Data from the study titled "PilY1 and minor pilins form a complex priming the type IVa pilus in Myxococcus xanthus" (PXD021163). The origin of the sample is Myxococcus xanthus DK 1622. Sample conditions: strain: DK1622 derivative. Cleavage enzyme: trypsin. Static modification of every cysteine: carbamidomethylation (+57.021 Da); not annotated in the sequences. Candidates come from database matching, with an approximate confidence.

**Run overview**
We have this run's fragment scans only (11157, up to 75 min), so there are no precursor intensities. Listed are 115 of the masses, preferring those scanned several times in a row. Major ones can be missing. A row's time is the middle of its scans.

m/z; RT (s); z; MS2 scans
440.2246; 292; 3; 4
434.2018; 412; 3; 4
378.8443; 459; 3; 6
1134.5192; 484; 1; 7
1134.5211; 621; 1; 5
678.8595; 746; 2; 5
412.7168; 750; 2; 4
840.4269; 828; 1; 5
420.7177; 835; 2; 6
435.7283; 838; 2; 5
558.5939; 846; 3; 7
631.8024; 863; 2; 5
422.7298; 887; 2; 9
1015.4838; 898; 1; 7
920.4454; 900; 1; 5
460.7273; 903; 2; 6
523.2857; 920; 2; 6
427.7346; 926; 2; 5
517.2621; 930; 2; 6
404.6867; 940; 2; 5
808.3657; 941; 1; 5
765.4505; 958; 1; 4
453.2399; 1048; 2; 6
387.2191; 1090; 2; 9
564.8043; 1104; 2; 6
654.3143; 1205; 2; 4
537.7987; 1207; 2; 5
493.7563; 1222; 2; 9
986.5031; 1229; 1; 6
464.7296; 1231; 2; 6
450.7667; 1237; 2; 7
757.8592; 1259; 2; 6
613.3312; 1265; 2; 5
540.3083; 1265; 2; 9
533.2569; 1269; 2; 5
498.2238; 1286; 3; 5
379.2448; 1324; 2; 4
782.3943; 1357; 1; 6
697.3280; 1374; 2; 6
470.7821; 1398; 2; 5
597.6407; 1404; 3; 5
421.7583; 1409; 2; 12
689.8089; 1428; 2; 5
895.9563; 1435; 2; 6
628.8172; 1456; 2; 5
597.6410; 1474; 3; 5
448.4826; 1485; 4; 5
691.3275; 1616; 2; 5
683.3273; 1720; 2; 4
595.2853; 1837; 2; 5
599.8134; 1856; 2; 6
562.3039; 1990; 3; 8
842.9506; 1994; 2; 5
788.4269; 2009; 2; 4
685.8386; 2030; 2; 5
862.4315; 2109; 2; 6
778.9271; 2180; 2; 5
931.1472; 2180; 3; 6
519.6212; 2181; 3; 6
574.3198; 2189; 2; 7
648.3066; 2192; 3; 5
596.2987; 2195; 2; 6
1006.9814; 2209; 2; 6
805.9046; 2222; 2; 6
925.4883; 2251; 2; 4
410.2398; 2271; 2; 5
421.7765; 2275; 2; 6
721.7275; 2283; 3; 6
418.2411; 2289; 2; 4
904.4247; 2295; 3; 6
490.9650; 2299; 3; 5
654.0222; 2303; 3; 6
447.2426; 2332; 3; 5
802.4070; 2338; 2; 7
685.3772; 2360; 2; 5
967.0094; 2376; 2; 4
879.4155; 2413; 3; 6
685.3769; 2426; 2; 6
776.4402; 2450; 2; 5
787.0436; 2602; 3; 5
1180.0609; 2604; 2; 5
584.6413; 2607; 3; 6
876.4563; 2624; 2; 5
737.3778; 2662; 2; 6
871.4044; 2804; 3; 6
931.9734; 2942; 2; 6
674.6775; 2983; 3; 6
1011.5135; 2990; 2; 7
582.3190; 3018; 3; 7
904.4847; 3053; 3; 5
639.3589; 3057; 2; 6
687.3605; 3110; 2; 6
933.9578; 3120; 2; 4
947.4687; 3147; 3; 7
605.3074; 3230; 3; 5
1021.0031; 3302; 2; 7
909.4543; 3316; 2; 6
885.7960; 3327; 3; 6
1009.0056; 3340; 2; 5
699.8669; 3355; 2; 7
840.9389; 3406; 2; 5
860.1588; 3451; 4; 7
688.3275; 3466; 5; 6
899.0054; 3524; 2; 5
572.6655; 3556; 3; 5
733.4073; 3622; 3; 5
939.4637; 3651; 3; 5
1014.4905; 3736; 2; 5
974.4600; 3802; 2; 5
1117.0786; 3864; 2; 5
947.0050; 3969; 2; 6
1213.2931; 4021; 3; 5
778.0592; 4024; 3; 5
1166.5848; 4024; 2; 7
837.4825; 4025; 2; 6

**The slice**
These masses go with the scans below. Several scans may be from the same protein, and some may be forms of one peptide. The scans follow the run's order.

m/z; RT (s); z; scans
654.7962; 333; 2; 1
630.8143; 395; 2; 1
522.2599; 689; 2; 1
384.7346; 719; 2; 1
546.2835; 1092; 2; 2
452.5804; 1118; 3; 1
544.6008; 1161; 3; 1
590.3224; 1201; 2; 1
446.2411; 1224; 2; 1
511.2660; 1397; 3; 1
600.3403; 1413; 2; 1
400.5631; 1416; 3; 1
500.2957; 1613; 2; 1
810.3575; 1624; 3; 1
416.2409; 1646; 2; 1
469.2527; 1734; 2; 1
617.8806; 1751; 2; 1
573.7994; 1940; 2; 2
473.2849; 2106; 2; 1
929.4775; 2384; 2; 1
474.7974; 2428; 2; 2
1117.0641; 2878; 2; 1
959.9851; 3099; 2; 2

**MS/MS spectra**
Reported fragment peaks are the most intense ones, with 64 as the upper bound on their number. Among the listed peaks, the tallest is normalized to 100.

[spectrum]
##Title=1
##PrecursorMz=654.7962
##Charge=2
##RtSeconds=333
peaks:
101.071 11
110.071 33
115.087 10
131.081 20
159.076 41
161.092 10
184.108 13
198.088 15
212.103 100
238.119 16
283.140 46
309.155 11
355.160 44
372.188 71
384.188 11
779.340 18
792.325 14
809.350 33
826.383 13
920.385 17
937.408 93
Peptide: ASGNVDHQQPNAA
Probability correct: 0.90
From: Protein-export membrane protein SecF (secF, Q1D3B7)
Peak assignments: imm Q 101.07, imm H 110.07, a2 131.08, b2 159.08, y2 161.09, internal PN-CO 184.11, b3-H2O 198.09, internal PN 212.10, internal PNA 283.14, y4-NH3 355.16, y4 372.19, b8-NH3 792.33, b8 809.35, b9-NH3 920.39, b9 937.41

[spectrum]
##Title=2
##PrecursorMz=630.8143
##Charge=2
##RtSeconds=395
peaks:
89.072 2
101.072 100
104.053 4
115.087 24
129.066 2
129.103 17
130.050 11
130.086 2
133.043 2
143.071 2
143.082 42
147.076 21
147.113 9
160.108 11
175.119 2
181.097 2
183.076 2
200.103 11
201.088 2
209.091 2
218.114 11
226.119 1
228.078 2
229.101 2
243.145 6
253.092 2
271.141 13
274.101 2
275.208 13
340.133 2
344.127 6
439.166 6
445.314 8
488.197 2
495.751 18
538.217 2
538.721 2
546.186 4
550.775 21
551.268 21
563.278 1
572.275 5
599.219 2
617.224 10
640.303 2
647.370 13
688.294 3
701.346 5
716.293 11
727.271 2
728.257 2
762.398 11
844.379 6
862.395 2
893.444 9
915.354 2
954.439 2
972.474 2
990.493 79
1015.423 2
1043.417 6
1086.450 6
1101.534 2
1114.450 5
Peptide: AAQPMDSDAVKK
Probability correct: 0.99
From: Protein-export membrane protein SecF (secF, Q1D3B7)
Peak assignments: imm Q 101.07, imm M 104.05, a2 115.09, y1-H2O 129.10, y1-NH3 130.09, b2 143.08, y1 147.11, internal AQ 200.10, internal QP 226.12, internal PM 229.10, a3 243.15, b3 271.14, y2 275.21, internal PMD 344.13, y4 445.31, y9++ 495.75, internal PMDSD 546.19, y10-H2O++ 550.78, y10-NH3++ 551.27, internal PMDSDA 617.22, y6 647.37, y7 762.40, y8 893.44, y9-H2O 972.47, y9 990.49, y10-NH3 1101.53

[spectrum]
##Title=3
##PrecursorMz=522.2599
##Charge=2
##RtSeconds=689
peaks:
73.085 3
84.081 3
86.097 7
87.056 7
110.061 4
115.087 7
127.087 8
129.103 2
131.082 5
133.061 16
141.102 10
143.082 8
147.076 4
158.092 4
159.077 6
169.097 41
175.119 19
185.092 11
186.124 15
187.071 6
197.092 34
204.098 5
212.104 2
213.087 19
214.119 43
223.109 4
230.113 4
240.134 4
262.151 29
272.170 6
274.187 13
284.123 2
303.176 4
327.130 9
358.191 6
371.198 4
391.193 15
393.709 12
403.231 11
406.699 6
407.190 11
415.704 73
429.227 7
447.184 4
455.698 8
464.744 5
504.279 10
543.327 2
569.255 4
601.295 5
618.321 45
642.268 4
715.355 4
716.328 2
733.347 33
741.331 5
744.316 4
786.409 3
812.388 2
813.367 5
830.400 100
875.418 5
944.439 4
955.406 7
Peptide: VNPDNLESR
Probability correct: 0.99
From: Tetratricopeptide repeat protein (MXAN_2465, Q1D9I8)
Peak assignments: imm L/I 86.10, imm N 87.06, y1-NH3 158.09, y1 175.12, internal PD-CO 185.09, a2 186.12, b2-NH3 197.09, internal NP 212.10, internal PD 213.09, b2 214.12, y2 262.15, internal NPD 327.13, y3 391.19, y7-H2O++ 406.70, y7-NH3++ 407.19, y7++ 415.70, y4 504.28, internal PDNLE 569.26, y5-NH3 601.30, y5 618.32, y6-NH3 716.33, y6 733.35, y7-H2O 812.39, y7-NH3 813.37, y7 830.40, y8 944.44

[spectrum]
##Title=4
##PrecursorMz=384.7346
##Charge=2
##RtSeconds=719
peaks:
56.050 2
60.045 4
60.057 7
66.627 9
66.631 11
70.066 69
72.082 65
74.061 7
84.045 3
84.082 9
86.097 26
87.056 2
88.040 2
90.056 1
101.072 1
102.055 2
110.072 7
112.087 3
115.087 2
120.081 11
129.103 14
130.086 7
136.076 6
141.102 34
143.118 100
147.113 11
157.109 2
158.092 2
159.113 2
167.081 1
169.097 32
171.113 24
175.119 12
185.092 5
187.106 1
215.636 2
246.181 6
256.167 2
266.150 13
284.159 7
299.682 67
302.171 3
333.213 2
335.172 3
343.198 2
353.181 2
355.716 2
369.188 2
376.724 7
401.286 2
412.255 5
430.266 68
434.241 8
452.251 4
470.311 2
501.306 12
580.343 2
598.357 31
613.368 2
Peptide: AVPAPSVK
Probability correct: 0.99
From: non-specific serine/threonine protein kinase (MXAN_1234, Q1DCY0)
Peak assignments: imm S 60.05, imm P 70.07, imm V 72.08, imm K-NH3 84.08, y1-H2O 129.10, y1-NH3 130.09, internal PA-CO 141.10, a2 143.12, y1 147.11, internal SV-CO 159.11, internal PS-H2O 167.08, internal PA 169.10, b2 171.11, internal PS 185.09, internal SV 187.11, y4++ 215.64, y2 246.18, internal PAP 266.15, internal PSV 284.16, y6++ 299.68, y3 333.21, internal PAPS 353.18, y4-H2O 412.26, y4 430.27, internal PAPSV 452.25, y5 501.31, y6-H2O 580.34, y6 598.36

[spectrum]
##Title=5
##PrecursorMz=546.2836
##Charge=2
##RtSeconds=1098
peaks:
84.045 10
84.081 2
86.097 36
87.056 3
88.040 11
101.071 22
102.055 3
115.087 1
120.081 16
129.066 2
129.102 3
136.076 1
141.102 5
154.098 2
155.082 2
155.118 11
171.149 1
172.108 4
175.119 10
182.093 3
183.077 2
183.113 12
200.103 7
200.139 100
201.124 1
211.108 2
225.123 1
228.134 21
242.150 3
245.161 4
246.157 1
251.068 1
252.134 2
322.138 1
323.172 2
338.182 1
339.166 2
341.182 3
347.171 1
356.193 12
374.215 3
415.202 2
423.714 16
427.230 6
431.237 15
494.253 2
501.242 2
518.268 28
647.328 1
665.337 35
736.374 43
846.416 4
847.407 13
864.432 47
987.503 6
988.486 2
Peptide: NIQAFSGGAAR
Probability correct: 0.99
From: Lipoprotein (MXAN_6652, Q1CXV4)
Peak assignments: imm Q-NH3 84.05, imm L/I 86.10, a1 87.06, imm Q 101.07, imm F 120.08, internal GA 129.07, internal QA-CO 172.11, y1 175.12, internal QA 200.10, a2 200.14, b2-NH3 211.11, b2 228.13, internal IQ 242.15, y2 246.16, b3-H2O 338.18, b3-NH3 339.17, internal QAF 347.17, b3 356.19, y4 374.22, y9-H2O++ 423.71, b4 427.23, y5 431.24, y6-NH3 501.24, y6 518.27, y7-H2O 647.33, y7 665.34, y8 736.37, b9 846.42, y9-NH3 847.41, y9 864.43

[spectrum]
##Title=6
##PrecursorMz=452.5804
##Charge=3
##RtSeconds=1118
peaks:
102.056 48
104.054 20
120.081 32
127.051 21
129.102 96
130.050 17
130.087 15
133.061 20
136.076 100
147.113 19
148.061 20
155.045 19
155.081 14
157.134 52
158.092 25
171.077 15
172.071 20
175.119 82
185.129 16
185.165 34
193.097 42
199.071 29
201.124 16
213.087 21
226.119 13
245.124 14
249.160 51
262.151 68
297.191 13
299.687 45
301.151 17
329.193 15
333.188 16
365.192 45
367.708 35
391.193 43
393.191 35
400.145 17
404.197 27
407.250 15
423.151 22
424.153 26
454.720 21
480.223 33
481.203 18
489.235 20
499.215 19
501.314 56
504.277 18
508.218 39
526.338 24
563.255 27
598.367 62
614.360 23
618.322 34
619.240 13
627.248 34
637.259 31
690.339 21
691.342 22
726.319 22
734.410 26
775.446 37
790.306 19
Relative to scan 3, this peptide measures about 312.21 Da heavier. Shared peaks include scan 3's y1, y2, y3, y4 and y5. Moved by the same mass: that scan's b2 to 526.34 (b5 here).
Peptide: ALKVNPDNLESR
Probability correct: 0.99
From: Tetratricopeptide repeat protein (MXAN_2465, Q1D9I8)
Peak assignments: imm E 102.06, a2 157.13, y1-NH3 158.09, y1 175.12, b2 185.13, y2-NH3 245.12, y2 262.15, y5-NH3++ 301.15, y3 391.19, y4 504.28, b5 526.34, y5 618.32

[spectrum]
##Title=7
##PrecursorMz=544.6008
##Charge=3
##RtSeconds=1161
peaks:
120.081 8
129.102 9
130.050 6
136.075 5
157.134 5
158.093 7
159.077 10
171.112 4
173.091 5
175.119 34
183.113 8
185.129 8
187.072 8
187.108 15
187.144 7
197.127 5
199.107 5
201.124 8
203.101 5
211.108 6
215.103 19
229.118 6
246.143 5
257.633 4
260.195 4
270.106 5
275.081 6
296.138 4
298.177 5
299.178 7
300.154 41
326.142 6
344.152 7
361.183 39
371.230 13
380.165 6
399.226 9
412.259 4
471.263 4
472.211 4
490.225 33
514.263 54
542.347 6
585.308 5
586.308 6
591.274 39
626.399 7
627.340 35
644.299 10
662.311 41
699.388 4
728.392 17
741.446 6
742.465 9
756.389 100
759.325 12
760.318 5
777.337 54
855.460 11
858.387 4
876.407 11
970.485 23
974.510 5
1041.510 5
Peptide: LREDIEVDATEGER
Probability correct: 0.99
From: Lipoprotein (MXAN_5737, Q1D0E9)
Peak assignments: y1-NH3 158.09, internal DA-CO 159.08, internal AT 173.09, y1 175.12, internal DA 187.07, internal VD-CO 187.11, internal DI-CO 201.12, internal VD 215.10, internal DI 229.12, b4++ 257.63, y5++ 296.14, y3 361.18, y7-H2O++ 380.17, y4-H2O 472.21, y4 490.23, b4 514.26, y5 591.27, b5 627.34, y6-H2O 644.30, y6 662.31, a6 728.39, b6 756.39, y7-H2O 759.33, y7-NH3 760.32, y7 777.34, b7 855.46, y8 876.41, b8 970.49

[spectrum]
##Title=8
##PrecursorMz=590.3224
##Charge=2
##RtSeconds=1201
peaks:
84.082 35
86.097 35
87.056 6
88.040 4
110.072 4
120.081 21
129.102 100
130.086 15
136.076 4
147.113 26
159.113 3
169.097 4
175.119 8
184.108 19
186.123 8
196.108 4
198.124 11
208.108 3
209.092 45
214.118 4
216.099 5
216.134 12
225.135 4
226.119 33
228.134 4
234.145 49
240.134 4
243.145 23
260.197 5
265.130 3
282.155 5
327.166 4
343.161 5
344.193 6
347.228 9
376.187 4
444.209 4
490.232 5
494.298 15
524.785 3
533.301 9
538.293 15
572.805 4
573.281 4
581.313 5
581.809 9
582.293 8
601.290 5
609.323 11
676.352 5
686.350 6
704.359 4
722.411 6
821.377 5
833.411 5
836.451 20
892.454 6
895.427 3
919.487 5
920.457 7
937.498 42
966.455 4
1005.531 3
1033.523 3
Peptide: NKTNIDFISK
Probability correct: 0.99
From: Protein-export membrane protein SecF (secF, Q1D3B7)
Peak assignments: imm K-NH3 84.08, imm L/I 86.10, a1 87.06, imm D 88.04, imm F 120.08, y1-H2O 129.10, y1-NH3 130.09, y1 147.11, internal TN 216.10, y2-H2O 216.13, b2-H2O 225.14, b2-NH3 226.12, internal NI 228.13, y2 234.15, b2 243.15, b3-NH3 327.17, internal NID 343.16, b3 344.19, y3 347.23, internal IDF 376.19, internal TNID 444.21, internal NIDF 490.23, y4 494.30, y9-NH3++ 524.79, y9++ 533.30, p-H2O++ 581.31, p-NH3++ 581.81, y5 609.32, b6 686.35, y6 722.41, b7 833.41, y7 836.45, y8-H2O 919.49, y8 937.50, a9 1005.53, b9 1033.52

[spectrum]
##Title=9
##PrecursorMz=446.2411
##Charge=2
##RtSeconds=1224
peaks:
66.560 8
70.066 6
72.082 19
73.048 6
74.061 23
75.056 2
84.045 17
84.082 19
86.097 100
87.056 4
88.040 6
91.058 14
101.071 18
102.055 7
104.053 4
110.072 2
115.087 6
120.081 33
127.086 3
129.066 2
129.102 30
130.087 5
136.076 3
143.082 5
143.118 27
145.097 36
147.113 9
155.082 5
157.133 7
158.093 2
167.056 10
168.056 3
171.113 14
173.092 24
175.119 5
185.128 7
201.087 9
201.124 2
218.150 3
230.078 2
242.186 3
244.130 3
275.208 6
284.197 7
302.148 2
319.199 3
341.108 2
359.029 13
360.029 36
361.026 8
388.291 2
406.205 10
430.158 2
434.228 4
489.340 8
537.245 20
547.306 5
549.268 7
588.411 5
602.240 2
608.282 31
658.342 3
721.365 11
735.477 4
Peptide: GIIAMSSGR
Probability correct: 0.99
From: Tetratricopeptide repeat protein (MXAN_2465, Q1D9I8)
Peak assignments: imm L/I 86.10, imm M 104.05, a2 143.12, y1-NH3 158.09, b2 171.11, y1 175.12, b3 284.20, y3-NH3 302.15, y4 406.21, y5 537.25, y6 608.28, y7 721.37
Probable co-eluting peptide: TAAENDFVTLKK, charge 3, m/z 446.24; its peaks: y1 147.11, b2 173.09, b3 244.13, y2 275.21, y3 388.29, y4 489.34, y5 588.41, b6 602.24, y6 735.48

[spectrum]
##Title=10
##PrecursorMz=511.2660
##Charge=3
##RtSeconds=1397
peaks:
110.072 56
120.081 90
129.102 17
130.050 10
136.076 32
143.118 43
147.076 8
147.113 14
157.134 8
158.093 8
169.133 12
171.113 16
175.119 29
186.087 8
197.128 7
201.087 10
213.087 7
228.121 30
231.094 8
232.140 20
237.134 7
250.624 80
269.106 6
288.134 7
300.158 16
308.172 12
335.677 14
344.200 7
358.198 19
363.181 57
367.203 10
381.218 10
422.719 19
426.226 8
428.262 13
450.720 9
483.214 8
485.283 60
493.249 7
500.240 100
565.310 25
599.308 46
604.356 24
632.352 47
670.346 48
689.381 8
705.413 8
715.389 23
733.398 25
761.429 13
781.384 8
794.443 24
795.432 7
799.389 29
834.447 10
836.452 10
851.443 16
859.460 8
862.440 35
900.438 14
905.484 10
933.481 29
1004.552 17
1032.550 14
Peptide: RATVGFTEAVHMGR
Probability correct: 0.99
From: Lipoprotein (MXAN_5737, Q1D0E9)
Peak assignments: imm H 110.07, imm F 120.08, internal AV-CO 143.12, y1-NH3 158.09, internal AV 171.11, y1 175.12, internal EA 201.09, y2 232.14, internal VH 237.13, y4++ 250.62, internal HM 269.11, y5++ 300.16, internal AVH 308.17, y6++ 335.68, b7-H2O++ 358.20, y3 363.18, b7++ 367.20, b8-H2O++ 422.72, b4 428.26, y8++ 450.72, y4-NH3 483.21, b5 485.28, y4 500.24, y5 599.31, a6 604.36, b6 632.35, y6 670.35, b7-H2O 715.39, b7 733.40, y7-H2O 781.38, y7 799.39, a8 834.45, b8 862.44, y8 900.44, a9 905.48, b9 933.48, a10 1004.55, b10 1032.55

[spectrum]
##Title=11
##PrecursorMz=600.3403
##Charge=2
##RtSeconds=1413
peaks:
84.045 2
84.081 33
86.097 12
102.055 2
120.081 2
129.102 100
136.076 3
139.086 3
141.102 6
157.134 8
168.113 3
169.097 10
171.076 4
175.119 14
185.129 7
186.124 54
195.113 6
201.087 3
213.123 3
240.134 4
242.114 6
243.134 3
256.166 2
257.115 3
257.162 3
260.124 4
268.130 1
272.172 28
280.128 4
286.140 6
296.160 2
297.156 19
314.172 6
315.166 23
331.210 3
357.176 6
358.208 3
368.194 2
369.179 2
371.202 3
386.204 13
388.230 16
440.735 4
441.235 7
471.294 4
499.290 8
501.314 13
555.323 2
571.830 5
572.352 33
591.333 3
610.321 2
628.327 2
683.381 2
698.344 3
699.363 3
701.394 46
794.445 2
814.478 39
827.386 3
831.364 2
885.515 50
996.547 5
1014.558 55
Peptide: GKEALEALGGVR
Probability correct: 0.99
From: Protein-export membrane protein SecF (secF, Q1D3B7)
Peak assignments: imm E-H2O 84.05, imm K-NH3 84.08, imm L/I 86.10, imm E 102.06, internal AL-CO 157.13, b2-H2O 168.11, b2-NH3 169.10, y1 175.12, internal AL 185.13, b2 186.12, internal EA 201.09, internal LE 243.13, y2-NH3 257.16, internal EAL-H2O 296.16, b3-H2O 297.16, internal EAL 314.17, b3 315.17, y3 331.21, a4 358.21, b4-H2O 368.19, b4-NH3 369.18, y4-NH3 371.20, b4 386.20, y4 388.23, a5 471.29, b5 499.29, y5 501.31, y6-NH3 555.32, y11++ 571.83, y6 572.35, p-H2O++ 591.33, b6-H2O 610.32, b6 628.33, y7-H2O 683.38, b7 699.36, y7 701.39, b8-H2O 794.45, y8 814.48, y9 885.52, y10-H2O 996.55, y10 1014.56

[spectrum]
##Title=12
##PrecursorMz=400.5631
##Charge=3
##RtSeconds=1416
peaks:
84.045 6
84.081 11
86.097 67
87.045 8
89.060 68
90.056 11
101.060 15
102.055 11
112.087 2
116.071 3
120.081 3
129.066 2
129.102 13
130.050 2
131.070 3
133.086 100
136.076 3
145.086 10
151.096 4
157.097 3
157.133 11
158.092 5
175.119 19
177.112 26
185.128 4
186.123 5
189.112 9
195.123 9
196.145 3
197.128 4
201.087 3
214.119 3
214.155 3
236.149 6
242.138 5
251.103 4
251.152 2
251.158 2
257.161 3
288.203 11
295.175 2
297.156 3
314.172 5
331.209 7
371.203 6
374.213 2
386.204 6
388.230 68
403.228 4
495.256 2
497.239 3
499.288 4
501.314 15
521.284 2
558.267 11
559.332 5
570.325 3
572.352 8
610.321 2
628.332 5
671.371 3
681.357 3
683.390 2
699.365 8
The same neutral mass as scan 11, at another charge and at about the same time. Recurring here: that scan's b5, b6, b7, y1, y3, y4, y5 and y6.
Peptide: GKEALEALGGVR
Probability correct: 0.99
From: Protein-export membrane protein SecF (secF, Q1D3B7)
Peak assignments: imm E-H2O 84.05, imm K-NH3 84.08, imm L/I 86.10, imm E 102.06, imm R-NH3 112.09, y1-NH3 158.09, y1 175.12, b2 186.12, internal GGV 214.12, y5++ 251.16, y2-NH3 257.16, b3-H2O 297.16, internal EAL 314.17, y3 331.21, y4-NH3 371.20, b4 386.20, y4 388.23, b5 499.29, y5 501.31, y6 572.35, b6-H2O 610.32, b6 628.33, a7 671.37, b7-H2O 681.36, y7-H2O 683.39, b7 699.37

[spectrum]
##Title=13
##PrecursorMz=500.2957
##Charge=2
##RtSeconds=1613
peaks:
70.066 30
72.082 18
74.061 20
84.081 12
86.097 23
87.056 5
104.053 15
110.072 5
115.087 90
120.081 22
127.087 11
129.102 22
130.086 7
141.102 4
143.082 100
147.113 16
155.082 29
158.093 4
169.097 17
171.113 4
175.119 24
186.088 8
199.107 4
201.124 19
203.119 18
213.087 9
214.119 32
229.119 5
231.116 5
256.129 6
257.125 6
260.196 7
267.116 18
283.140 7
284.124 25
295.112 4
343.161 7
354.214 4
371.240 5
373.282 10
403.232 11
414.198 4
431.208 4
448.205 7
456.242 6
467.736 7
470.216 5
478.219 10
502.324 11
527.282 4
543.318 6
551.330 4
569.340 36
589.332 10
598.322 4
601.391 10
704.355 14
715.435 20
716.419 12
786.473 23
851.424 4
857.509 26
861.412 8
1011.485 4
Peptide: AAAANVELLK
Probability correct: 0.99
From: Uncharacterized protein (MXAN_0572, Q1DET2)
Peak assignments: imm V 72.08, imm K-NH3 84.08, imm L/I 86.10, imm N 87.06, a2 115.09, y1-H2O 129.10, y1-NH3 130.09, b2 143.08, y1 147.11, internal AN-CO 158.09, internal AN 186.09, internal VE-CO 201.12, b3 214.12, internal VE 229.12, internal AAN 257.13, y2 260.20, internal NVE 343.16, y3 373.28, internal ANVE 414.20, internal NVEL 456.24, y4 502.32, y5 601.39, y6 715.44, y7 786.47, y8 857.51
Probable co-eluting peptide: M[Oxidation]FDSVLDR, charge 2, m/z 499.73; its peaks: y1 175.12, b2 295.11, y3 403.23, y5 589.33, y6 704.36, y7 851.42

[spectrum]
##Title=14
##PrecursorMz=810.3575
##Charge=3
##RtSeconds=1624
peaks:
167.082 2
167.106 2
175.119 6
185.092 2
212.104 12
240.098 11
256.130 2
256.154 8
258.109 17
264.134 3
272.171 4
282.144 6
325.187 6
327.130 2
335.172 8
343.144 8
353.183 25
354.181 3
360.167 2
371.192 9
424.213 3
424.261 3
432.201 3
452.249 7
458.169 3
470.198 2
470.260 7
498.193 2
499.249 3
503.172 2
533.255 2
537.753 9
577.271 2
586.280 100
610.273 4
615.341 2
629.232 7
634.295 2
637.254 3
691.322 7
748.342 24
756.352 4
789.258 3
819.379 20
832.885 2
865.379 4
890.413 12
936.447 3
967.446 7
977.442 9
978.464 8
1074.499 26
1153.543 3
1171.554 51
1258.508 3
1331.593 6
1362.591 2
Peptide: EQLVGNDPNMCPPSAAGGTTCPR
Probability correct: 0.99
From: Uncharacterized protein (MXAN_4685, Q1D3C2)
Peak assignments: internal PS-H2O 167.08, y1 175.12, internal PS 185.09, internal PN 212.10, b2-H2O 240.10, internal PSA 256.13, b2 258.11, internal PPS-H2O 264.13, y2 272.17, internal PPS 282.14, internal NDP 327.13, internal PNM 343.14, b3-H2O 353.18, b3 371.19, y3 432.20, b4-H2O 452.25, internal DPNM 458.17, b4 470.26, internal PNMC 503.17, y4 533.26, y11++ 537.75, y12-H2O++ 577.27, y12++ 586.28, y5 634.30, y6 691.32, y7 748.34, b7 756.35, y8 819.38, y9 890.41, b9 967.45, y10 977.44, y11 1074.50, y12-H2O 1153.54, y12 1171.55, b11 1258.51, y13 1331.59

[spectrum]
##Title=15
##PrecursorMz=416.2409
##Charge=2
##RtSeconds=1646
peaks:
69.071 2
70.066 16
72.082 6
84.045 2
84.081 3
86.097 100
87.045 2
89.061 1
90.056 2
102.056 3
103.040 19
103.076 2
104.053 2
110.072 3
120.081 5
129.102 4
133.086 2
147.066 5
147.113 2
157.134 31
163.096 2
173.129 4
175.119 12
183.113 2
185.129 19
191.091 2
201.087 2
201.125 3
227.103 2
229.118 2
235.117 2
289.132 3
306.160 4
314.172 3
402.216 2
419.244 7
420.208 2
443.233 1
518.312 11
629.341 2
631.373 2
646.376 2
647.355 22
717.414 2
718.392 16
Peptide: LAEVLMR
Probability correct: 0.99
From: Lipoprotein (MXAN_4743, Q1D368)
Peak assignments: imm V 72.08, imm E-H2O 84.05, imm L/I 86.10, imm E 102.06, imm M 104.05, a2 157.13, y1 175.12, b2 185.13, internal AE 201.09, internal EV-CO 201.13, internal EV 229.12, y2-NH3 289.13, y2 306.16, b3 314.17, y3-NH3 402.22, y3 419.24, y4 518.31, y5-H2O 629.34, y5 647.36, y6 718.39

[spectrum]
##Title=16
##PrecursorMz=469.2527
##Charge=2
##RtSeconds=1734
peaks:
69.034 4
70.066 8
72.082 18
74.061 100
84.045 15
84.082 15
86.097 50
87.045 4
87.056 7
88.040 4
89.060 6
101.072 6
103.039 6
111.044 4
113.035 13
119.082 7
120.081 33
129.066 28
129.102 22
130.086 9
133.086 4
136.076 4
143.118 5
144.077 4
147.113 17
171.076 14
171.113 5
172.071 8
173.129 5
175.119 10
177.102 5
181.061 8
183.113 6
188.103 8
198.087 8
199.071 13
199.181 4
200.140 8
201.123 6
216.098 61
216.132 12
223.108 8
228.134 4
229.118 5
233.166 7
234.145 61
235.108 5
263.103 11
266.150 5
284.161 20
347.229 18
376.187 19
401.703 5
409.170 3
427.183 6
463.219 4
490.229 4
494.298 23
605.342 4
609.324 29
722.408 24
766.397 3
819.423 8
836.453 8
Against scan 8, the neutral mass is about 242.14 Da lighter. Recurring here: that scan's y1, y2, y3, y4, y5, y6 and y7.
Peptide: TNIDFISK
Probability correct: 0.99
From: Protein-export membrane protein SecF (secF, Q1D3B7)
Peak assignments: a1 74.06, imm K-NH3 84.08, imm L/I 86.10, imm N 87.06, imm D 88.04, imm F 120.08, y1-H2O 129.10, y1-NH3 130.09, y1 147.11, internal IS-CO 173.13, internal IS-H2O 183.11, a2 188.10, b2-H2O 198.09, b2-NH3 199.07, internal NI-CO 200.14, internal IS 201.12, b2 216.10, y2-H2O 216.13, internal NI 228.13, internal ID 229.12, y2 234.15, internal DF-CO 235.11, internal DF 263.10, y3 347.23, internal IDF 376.19, b4-NH3 427.18, internal DFIS 463.22, internal NIDF 490.23, y4 494.30, y5 609.32, y6 722.41, y7-NH3 819.42, y7 836.45

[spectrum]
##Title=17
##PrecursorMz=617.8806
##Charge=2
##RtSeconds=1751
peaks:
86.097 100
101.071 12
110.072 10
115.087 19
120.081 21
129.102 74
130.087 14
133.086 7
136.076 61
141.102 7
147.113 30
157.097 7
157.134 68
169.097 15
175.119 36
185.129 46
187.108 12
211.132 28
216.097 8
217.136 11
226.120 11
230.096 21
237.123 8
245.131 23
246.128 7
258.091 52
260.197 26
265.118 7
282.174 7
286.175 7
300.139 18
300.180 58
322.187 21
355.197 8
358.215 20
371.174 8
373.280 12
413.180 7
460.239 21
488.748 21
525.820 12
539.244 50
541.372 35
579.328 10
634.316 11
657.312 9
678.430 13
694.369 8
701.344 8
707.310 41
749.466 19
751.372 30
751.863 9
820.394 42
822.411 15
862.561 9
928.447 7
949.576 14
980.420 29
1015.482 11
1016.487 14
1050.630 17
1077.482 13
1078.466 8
Peptide: LATSLAHPAILK
Probability correct: 0.99
From: non-specific serine/threonine protein kinase (MXAN_1234, Q1DCY0)
Peak assignments: imm L/I 86.10, imm H 110.07, y1-H2O 129.10, y1-NH3 130.09, y1 147.11, a2 157.13, b2 185.13, y2 260.20, b3 286.18, internal LAH 322.19, b4-H2O 355.20, y3 373.28, y10++ 525.82, y5 541.37, y6 678.43, y7 749.47, y9 949.58, y10 1050.63

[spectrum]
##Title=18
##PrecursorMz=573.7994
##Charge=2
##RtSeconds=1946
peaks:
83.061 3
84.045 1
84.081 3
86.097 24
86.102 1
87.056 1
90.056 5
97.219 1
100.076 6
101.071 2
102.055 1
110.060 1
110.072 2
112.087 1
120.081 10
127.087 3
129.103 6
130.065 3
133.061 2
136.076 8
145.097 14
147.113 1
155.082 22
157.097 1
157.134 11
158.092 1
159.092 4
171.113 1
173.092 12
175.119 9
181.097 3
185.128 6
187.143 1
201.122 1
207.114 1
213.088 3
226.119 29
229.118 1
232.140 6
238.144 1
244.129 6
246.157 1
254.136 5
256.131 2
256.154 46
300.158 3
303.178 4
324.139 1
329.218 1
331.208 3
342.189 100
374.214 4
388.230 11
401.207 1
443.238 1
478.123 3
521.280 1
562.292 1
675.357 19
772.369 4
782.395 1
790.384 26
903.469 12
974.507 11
Peptide: ATALDTWGVGR
Probability correct: 0.99
From: Lipoprotein (MXAN_5737, Q1D0E9)
Peak assignments: imm L/I 86.10, imm R-NH3 112.09, internal GV-CO 129.10, a2 145.10, b2-H2O 155.08, internal GV 157.10, internal AL-CO 157.13, y1-NH3 158.09, imm W 159.09, b2 173.09, y1 175.12, internal AL 185.13, internal LD-CO 201.12, b3-H2O 226.12, internal LD 229.12, y2 232.14, b3 244.13, internal ALD 300.16, y3 331.21, y4 388.23, y6 675.36, y7-H2O 772.37, y7 790.38, y8 903.47, y9 974.51

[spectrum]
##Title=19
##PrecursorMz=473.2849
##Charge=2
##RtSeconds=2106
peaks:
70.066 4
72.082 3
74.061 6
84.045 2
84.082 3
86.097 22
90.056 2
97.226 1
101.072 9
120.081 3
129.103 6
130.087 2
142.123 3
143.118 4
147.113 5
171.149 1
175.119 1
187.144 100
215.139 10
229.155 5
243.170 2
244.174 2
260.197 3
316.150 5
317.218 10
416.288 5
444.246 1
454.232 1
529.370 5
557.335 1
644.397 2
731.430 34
Peptide: TISDIVGLK
Probability correct: 0.99
From: Uncharacterized protein (MXAN_4685, Q1D3C2)
Peak assignments: imm V 72.08, a1 74.06, imm K-NH3 84.08, imm L/I 86.10, y1-H2O 129.10, y1-NH3 130.09, y1 147.11, a2 187.14, b2 215.14, y2-NH3 243.17, y2 260.20, internal ISD 316.15, y3 317.22, y4 416.29, y5 529.37, y6 644.40, y7 731.43

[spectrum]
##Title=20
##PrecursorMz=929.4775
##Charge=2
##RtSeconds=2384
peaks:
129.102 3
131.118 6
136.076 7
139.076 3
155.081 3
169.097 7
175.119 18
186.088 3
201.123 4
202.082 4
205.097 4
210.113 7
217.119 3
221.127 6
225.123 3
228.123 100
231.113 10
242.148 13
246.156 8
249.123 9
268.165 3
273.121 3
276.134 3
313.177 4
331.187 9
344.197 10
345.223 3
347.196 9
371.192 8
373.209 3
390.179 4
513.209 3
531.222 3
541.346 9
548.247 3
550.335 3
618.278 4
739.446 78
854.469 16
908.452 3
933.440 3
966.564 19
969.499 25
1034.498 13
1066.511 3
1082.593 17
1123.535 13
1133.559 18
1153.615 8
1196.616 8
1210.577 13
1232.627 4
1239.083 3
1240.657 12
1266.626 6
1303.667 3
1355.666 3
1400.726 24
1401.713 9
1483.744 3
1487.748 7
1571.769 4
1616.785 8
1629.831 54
Peptide: LQESPAVVTAMNAEEIR
Probability correct: 0.90
From: TonB-dependent receptor (MXAN_6547, Q1CY54)
Peak assignments: y1 175.12, b2-NH3 225.12, b2 242.15, b3 371.19, y8 933.44, y9 1034.50, y10 1133.56, y11 1232.63, y12 1303.67, y13 1400.73, y14 1487.75, y15 1616.79

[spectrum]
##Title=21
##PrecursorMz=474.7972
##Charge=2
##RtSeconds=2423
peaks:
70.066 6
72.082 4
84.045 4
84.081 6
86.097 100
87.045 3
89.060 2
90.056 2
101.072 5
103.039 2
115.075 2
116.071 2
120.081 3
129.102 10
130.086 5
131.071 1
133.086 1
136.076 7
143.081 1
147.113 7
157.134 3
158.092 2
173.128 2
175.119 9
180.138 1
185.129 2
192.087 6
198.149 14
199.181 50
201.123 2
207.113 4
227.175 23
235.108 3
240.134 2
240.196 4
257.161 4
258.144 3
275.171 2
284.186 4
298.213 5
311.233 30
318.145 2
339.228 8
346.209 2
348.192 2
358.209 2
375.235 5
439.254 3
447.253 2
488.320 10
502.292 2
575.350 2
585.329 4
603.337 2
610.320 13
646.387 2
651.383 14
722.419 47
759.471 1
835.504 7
Peptide: LLAYLTVR
Probability correct: 0.99
From: Uncharacterized protein (MXAN_0572, Q1DET2)
Peak assignments: imm V 72.08, imm L/I 86.10, imm Y 136.08, internal LA-CO 157.13, y1-NH3 158.09, internal TV-CO 173.13, y1 175.12, internal LA 185.13, a2 199.18, internal TV 201.12, internal AY-CO 207.11, b2 227.18, internal AY 235.11, y2-NH3 257.16, b3 298.21, internal LAY 348.19, y3-NH3 358.21, y3 375.24, y4 488.32, y5 651.38, y6 722.42, y7 835.50

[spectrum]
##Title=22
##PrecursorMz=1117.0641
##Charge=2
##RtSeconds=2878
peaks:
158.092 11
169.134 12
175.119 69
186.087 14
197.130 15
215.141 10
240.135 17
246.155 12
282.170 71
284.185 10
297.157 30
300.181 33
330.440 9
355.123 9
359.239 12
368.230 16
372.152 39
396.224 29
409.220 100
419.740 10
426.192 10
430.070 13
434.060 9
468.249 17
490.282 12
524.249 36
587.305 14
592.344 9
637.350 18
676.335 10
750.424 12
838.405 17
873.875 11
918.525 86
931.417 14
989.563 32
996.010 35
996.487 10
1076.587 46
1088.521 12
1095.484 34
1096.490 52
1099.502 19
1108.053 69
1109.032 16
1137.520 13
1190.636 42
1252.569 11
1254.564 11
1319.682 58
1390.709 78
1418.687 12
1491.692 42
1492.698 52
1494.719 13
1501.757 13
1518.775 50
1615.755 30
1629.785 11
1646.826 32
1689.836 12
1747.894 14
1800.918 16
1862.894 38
Peptide: EIKDTQQAENSAPALFMLAR
Probability correct: 0.99
From: Tetratricopeptide repeat protein (MXAN_2465, Q1D9I8)
Peak assignments: y1-NH3 158.09, y1 175.12, a2 215.14, internal APA 240.14, y2 246.16, y3 359.24, b4-H2O 468.25, y4 490.28, b5 587.31, y5 637.35, y6 750.42, y8 918.53, y9 989.56, y18++ 996.01, y10 1076.59, p-H2O++ 1108.05, y11 1190.64, y12 1319.68, y13 1390.71, y14-NH3 1501.76, y14 1518.78, y15-NH3 1629.79, y15 1646.83, y16 1747.89, y17 1862.89

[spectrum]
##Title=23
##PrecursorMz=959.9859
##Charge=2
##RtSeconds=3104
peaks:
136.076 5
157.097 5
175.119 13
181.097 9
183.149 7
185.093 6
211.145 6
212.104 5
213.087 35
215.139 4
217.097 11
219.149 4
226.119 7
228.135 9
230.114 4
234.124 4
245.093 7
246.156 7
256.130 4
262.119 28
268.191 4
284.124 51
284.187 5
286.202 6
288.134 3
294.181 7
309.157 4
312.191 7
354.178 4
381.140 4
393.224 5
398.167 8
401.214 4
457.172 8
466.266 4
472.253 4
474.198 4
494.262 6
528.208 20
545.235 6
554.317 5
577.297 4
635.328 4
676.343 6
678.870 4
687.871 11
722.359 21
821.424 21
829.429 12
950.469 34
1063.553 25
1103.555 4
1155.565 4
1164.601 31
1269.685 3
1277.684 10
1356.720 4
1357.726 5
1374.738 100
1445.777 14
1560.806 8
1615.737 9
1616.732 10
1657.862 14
Peptide: FNPDAPLTLEVSNQFAR
Probability correct: 0.99
From: Uncharacterized protein (MXAN_1916, Q1DB13)
Peak assignments: y1 175.12, internal PL-CO 183.15, internal PD-CO 185.09, internal PL 211.15, internal NP 212.10, internal PD 213.09, internal LT 215.14, a2 234.12, b2-NH3 245.09, y2 246.16, b2 262.12, internal PDA 284.12, internal PLT-H2O 294.18, internal PLT 312.19, y3 393.22, internal NPDA 398.17, b4-NH3 457.17, b4 474.20, internal PDAPL 494.26, b5-NH3 528.21, b5 545.24, internal PLTLE 554.32, y5 635.33, y12-H2O++ 678.87, y12++ 687.87, y6 722.36, y7 821.42, y15++ 829.43, y8 950.47, y9 1063.55, y10 1164.60, y11 1277.68, y12-H2O 1356.72, y12-H2O isotope 1357.73, y12 1374.74, y13 1445.78, y14 1560.81, y15 1657.86

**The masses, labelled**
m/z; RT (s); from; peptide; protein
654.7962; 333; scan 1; ASGNVDHQQPNAA; secF
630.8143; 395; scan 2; AAQPMDSDAVKK; secF
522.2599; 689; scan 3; VNPDNLESR; Tetratricopeptide repeat protein (Q1D9I8)
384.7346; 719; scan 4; AVPAPSVK; non-specific serine/threonine protein kinase (Q1DCY0)
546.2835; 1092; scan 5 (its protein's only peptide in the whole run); NIQAFSGGAAR; Lipoprotein (Q1CXV4) (rests on one peptide)
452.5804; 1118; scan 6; ALKVNPDNLESR; Tetratricopeptide repeat protein (Q1D9I8)
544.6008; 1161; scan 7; LREDIEVDATEGER; Lipoprotein (Q1D0E9)
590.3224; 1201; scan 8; NKTNIDFISK; secF
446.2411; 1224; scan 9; GIIAMSSGR; Tetratricopeptide repeat protein (Q1D9I8)
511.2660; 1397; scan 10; RATVGFTEAVHMGR; Lipoprotein (Q1D0E9)
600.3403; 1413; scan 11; GKEALEALGGVR; secF
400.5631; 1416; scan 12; GKEALEALGGVR; secF
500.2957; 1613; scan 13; AAAANVELLK; Uncharacterized protein (Q1DET2)
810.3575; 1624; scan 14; EQLVGNDPNMCPPSAAGGTTCPR; Uncharacterized protein (Q1D3C2)
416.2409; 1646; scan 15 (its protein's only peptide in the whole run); LAEVLMR; Lipoprotein (Q1D368) (rests on one peptide)
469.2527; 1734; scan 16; TNIDFISK; secF
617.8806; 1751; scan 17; LATSLAHPAILK; non-specific serine/threonine protein kinase (Q1DCY0)
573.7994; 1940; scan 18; ATALDTWGVGR; Lipoprotein (Q1D0E9)
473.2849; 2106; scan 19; TISDIVGLK; Uncharacterized protein (Q1D3C2)
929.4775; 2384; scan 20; LQESPAVVTAMNAEEIR; TonB-dependent receptor (Q1CY54)
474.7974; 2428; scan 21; LLAYLTVR; Uncharacterized protein (Q1DET2)
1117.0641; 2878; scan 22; EIKDTQQAENSAPALFMLAR; Tetratricopeptide repeat protein (Q1D9I8)
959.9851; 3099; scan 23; FNPDAPLTLEVSNQFAR; Uncharacterized protein (Q1DB13)

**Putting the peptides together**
- Scans 1, 2, 8, 11, 12 and 16: 5 peptides of Protein-export membrane protein SecF (secF, Q1D3B7). These scans cover residues 6-15, 107-118, 133-144 and 380-392 of its 392 residues.
- Scans 3, 6, 9 and 22: 4 peptides of Tetratricopeptide repeat protein (MXAN_2465, Q1D9I8). These scans cover residues 31-39, 84-95 and 216-235 of its 312 residues.
- Scans 4 and 17: 2 peptides of non-specific serine/threonine protein kinase (MXAN_1234, Q1DCY0). These scans cover residues 78-85 and 103-114 of its 404 residues.
- Scans 7, 10 and 18: 3 peptides of Lipoprotein (MXAN_5737, Q1D0E9). These scans cover residues 54-67, 119-132 and 166-176 of its 198 residues.
- Scans 13 and 21: 2 peptides of Uncharacterized protein (MXAN_0572, Q1DET2). These scans cover residues 76-83 and 235-244 of its 276 residues.
- Scans 14 and 19: 2 peptides of Uncharacterized protein (MXAN_4685, Q1D3C2). These scans cover residues 17-25 and 373-395 of its 398 residues.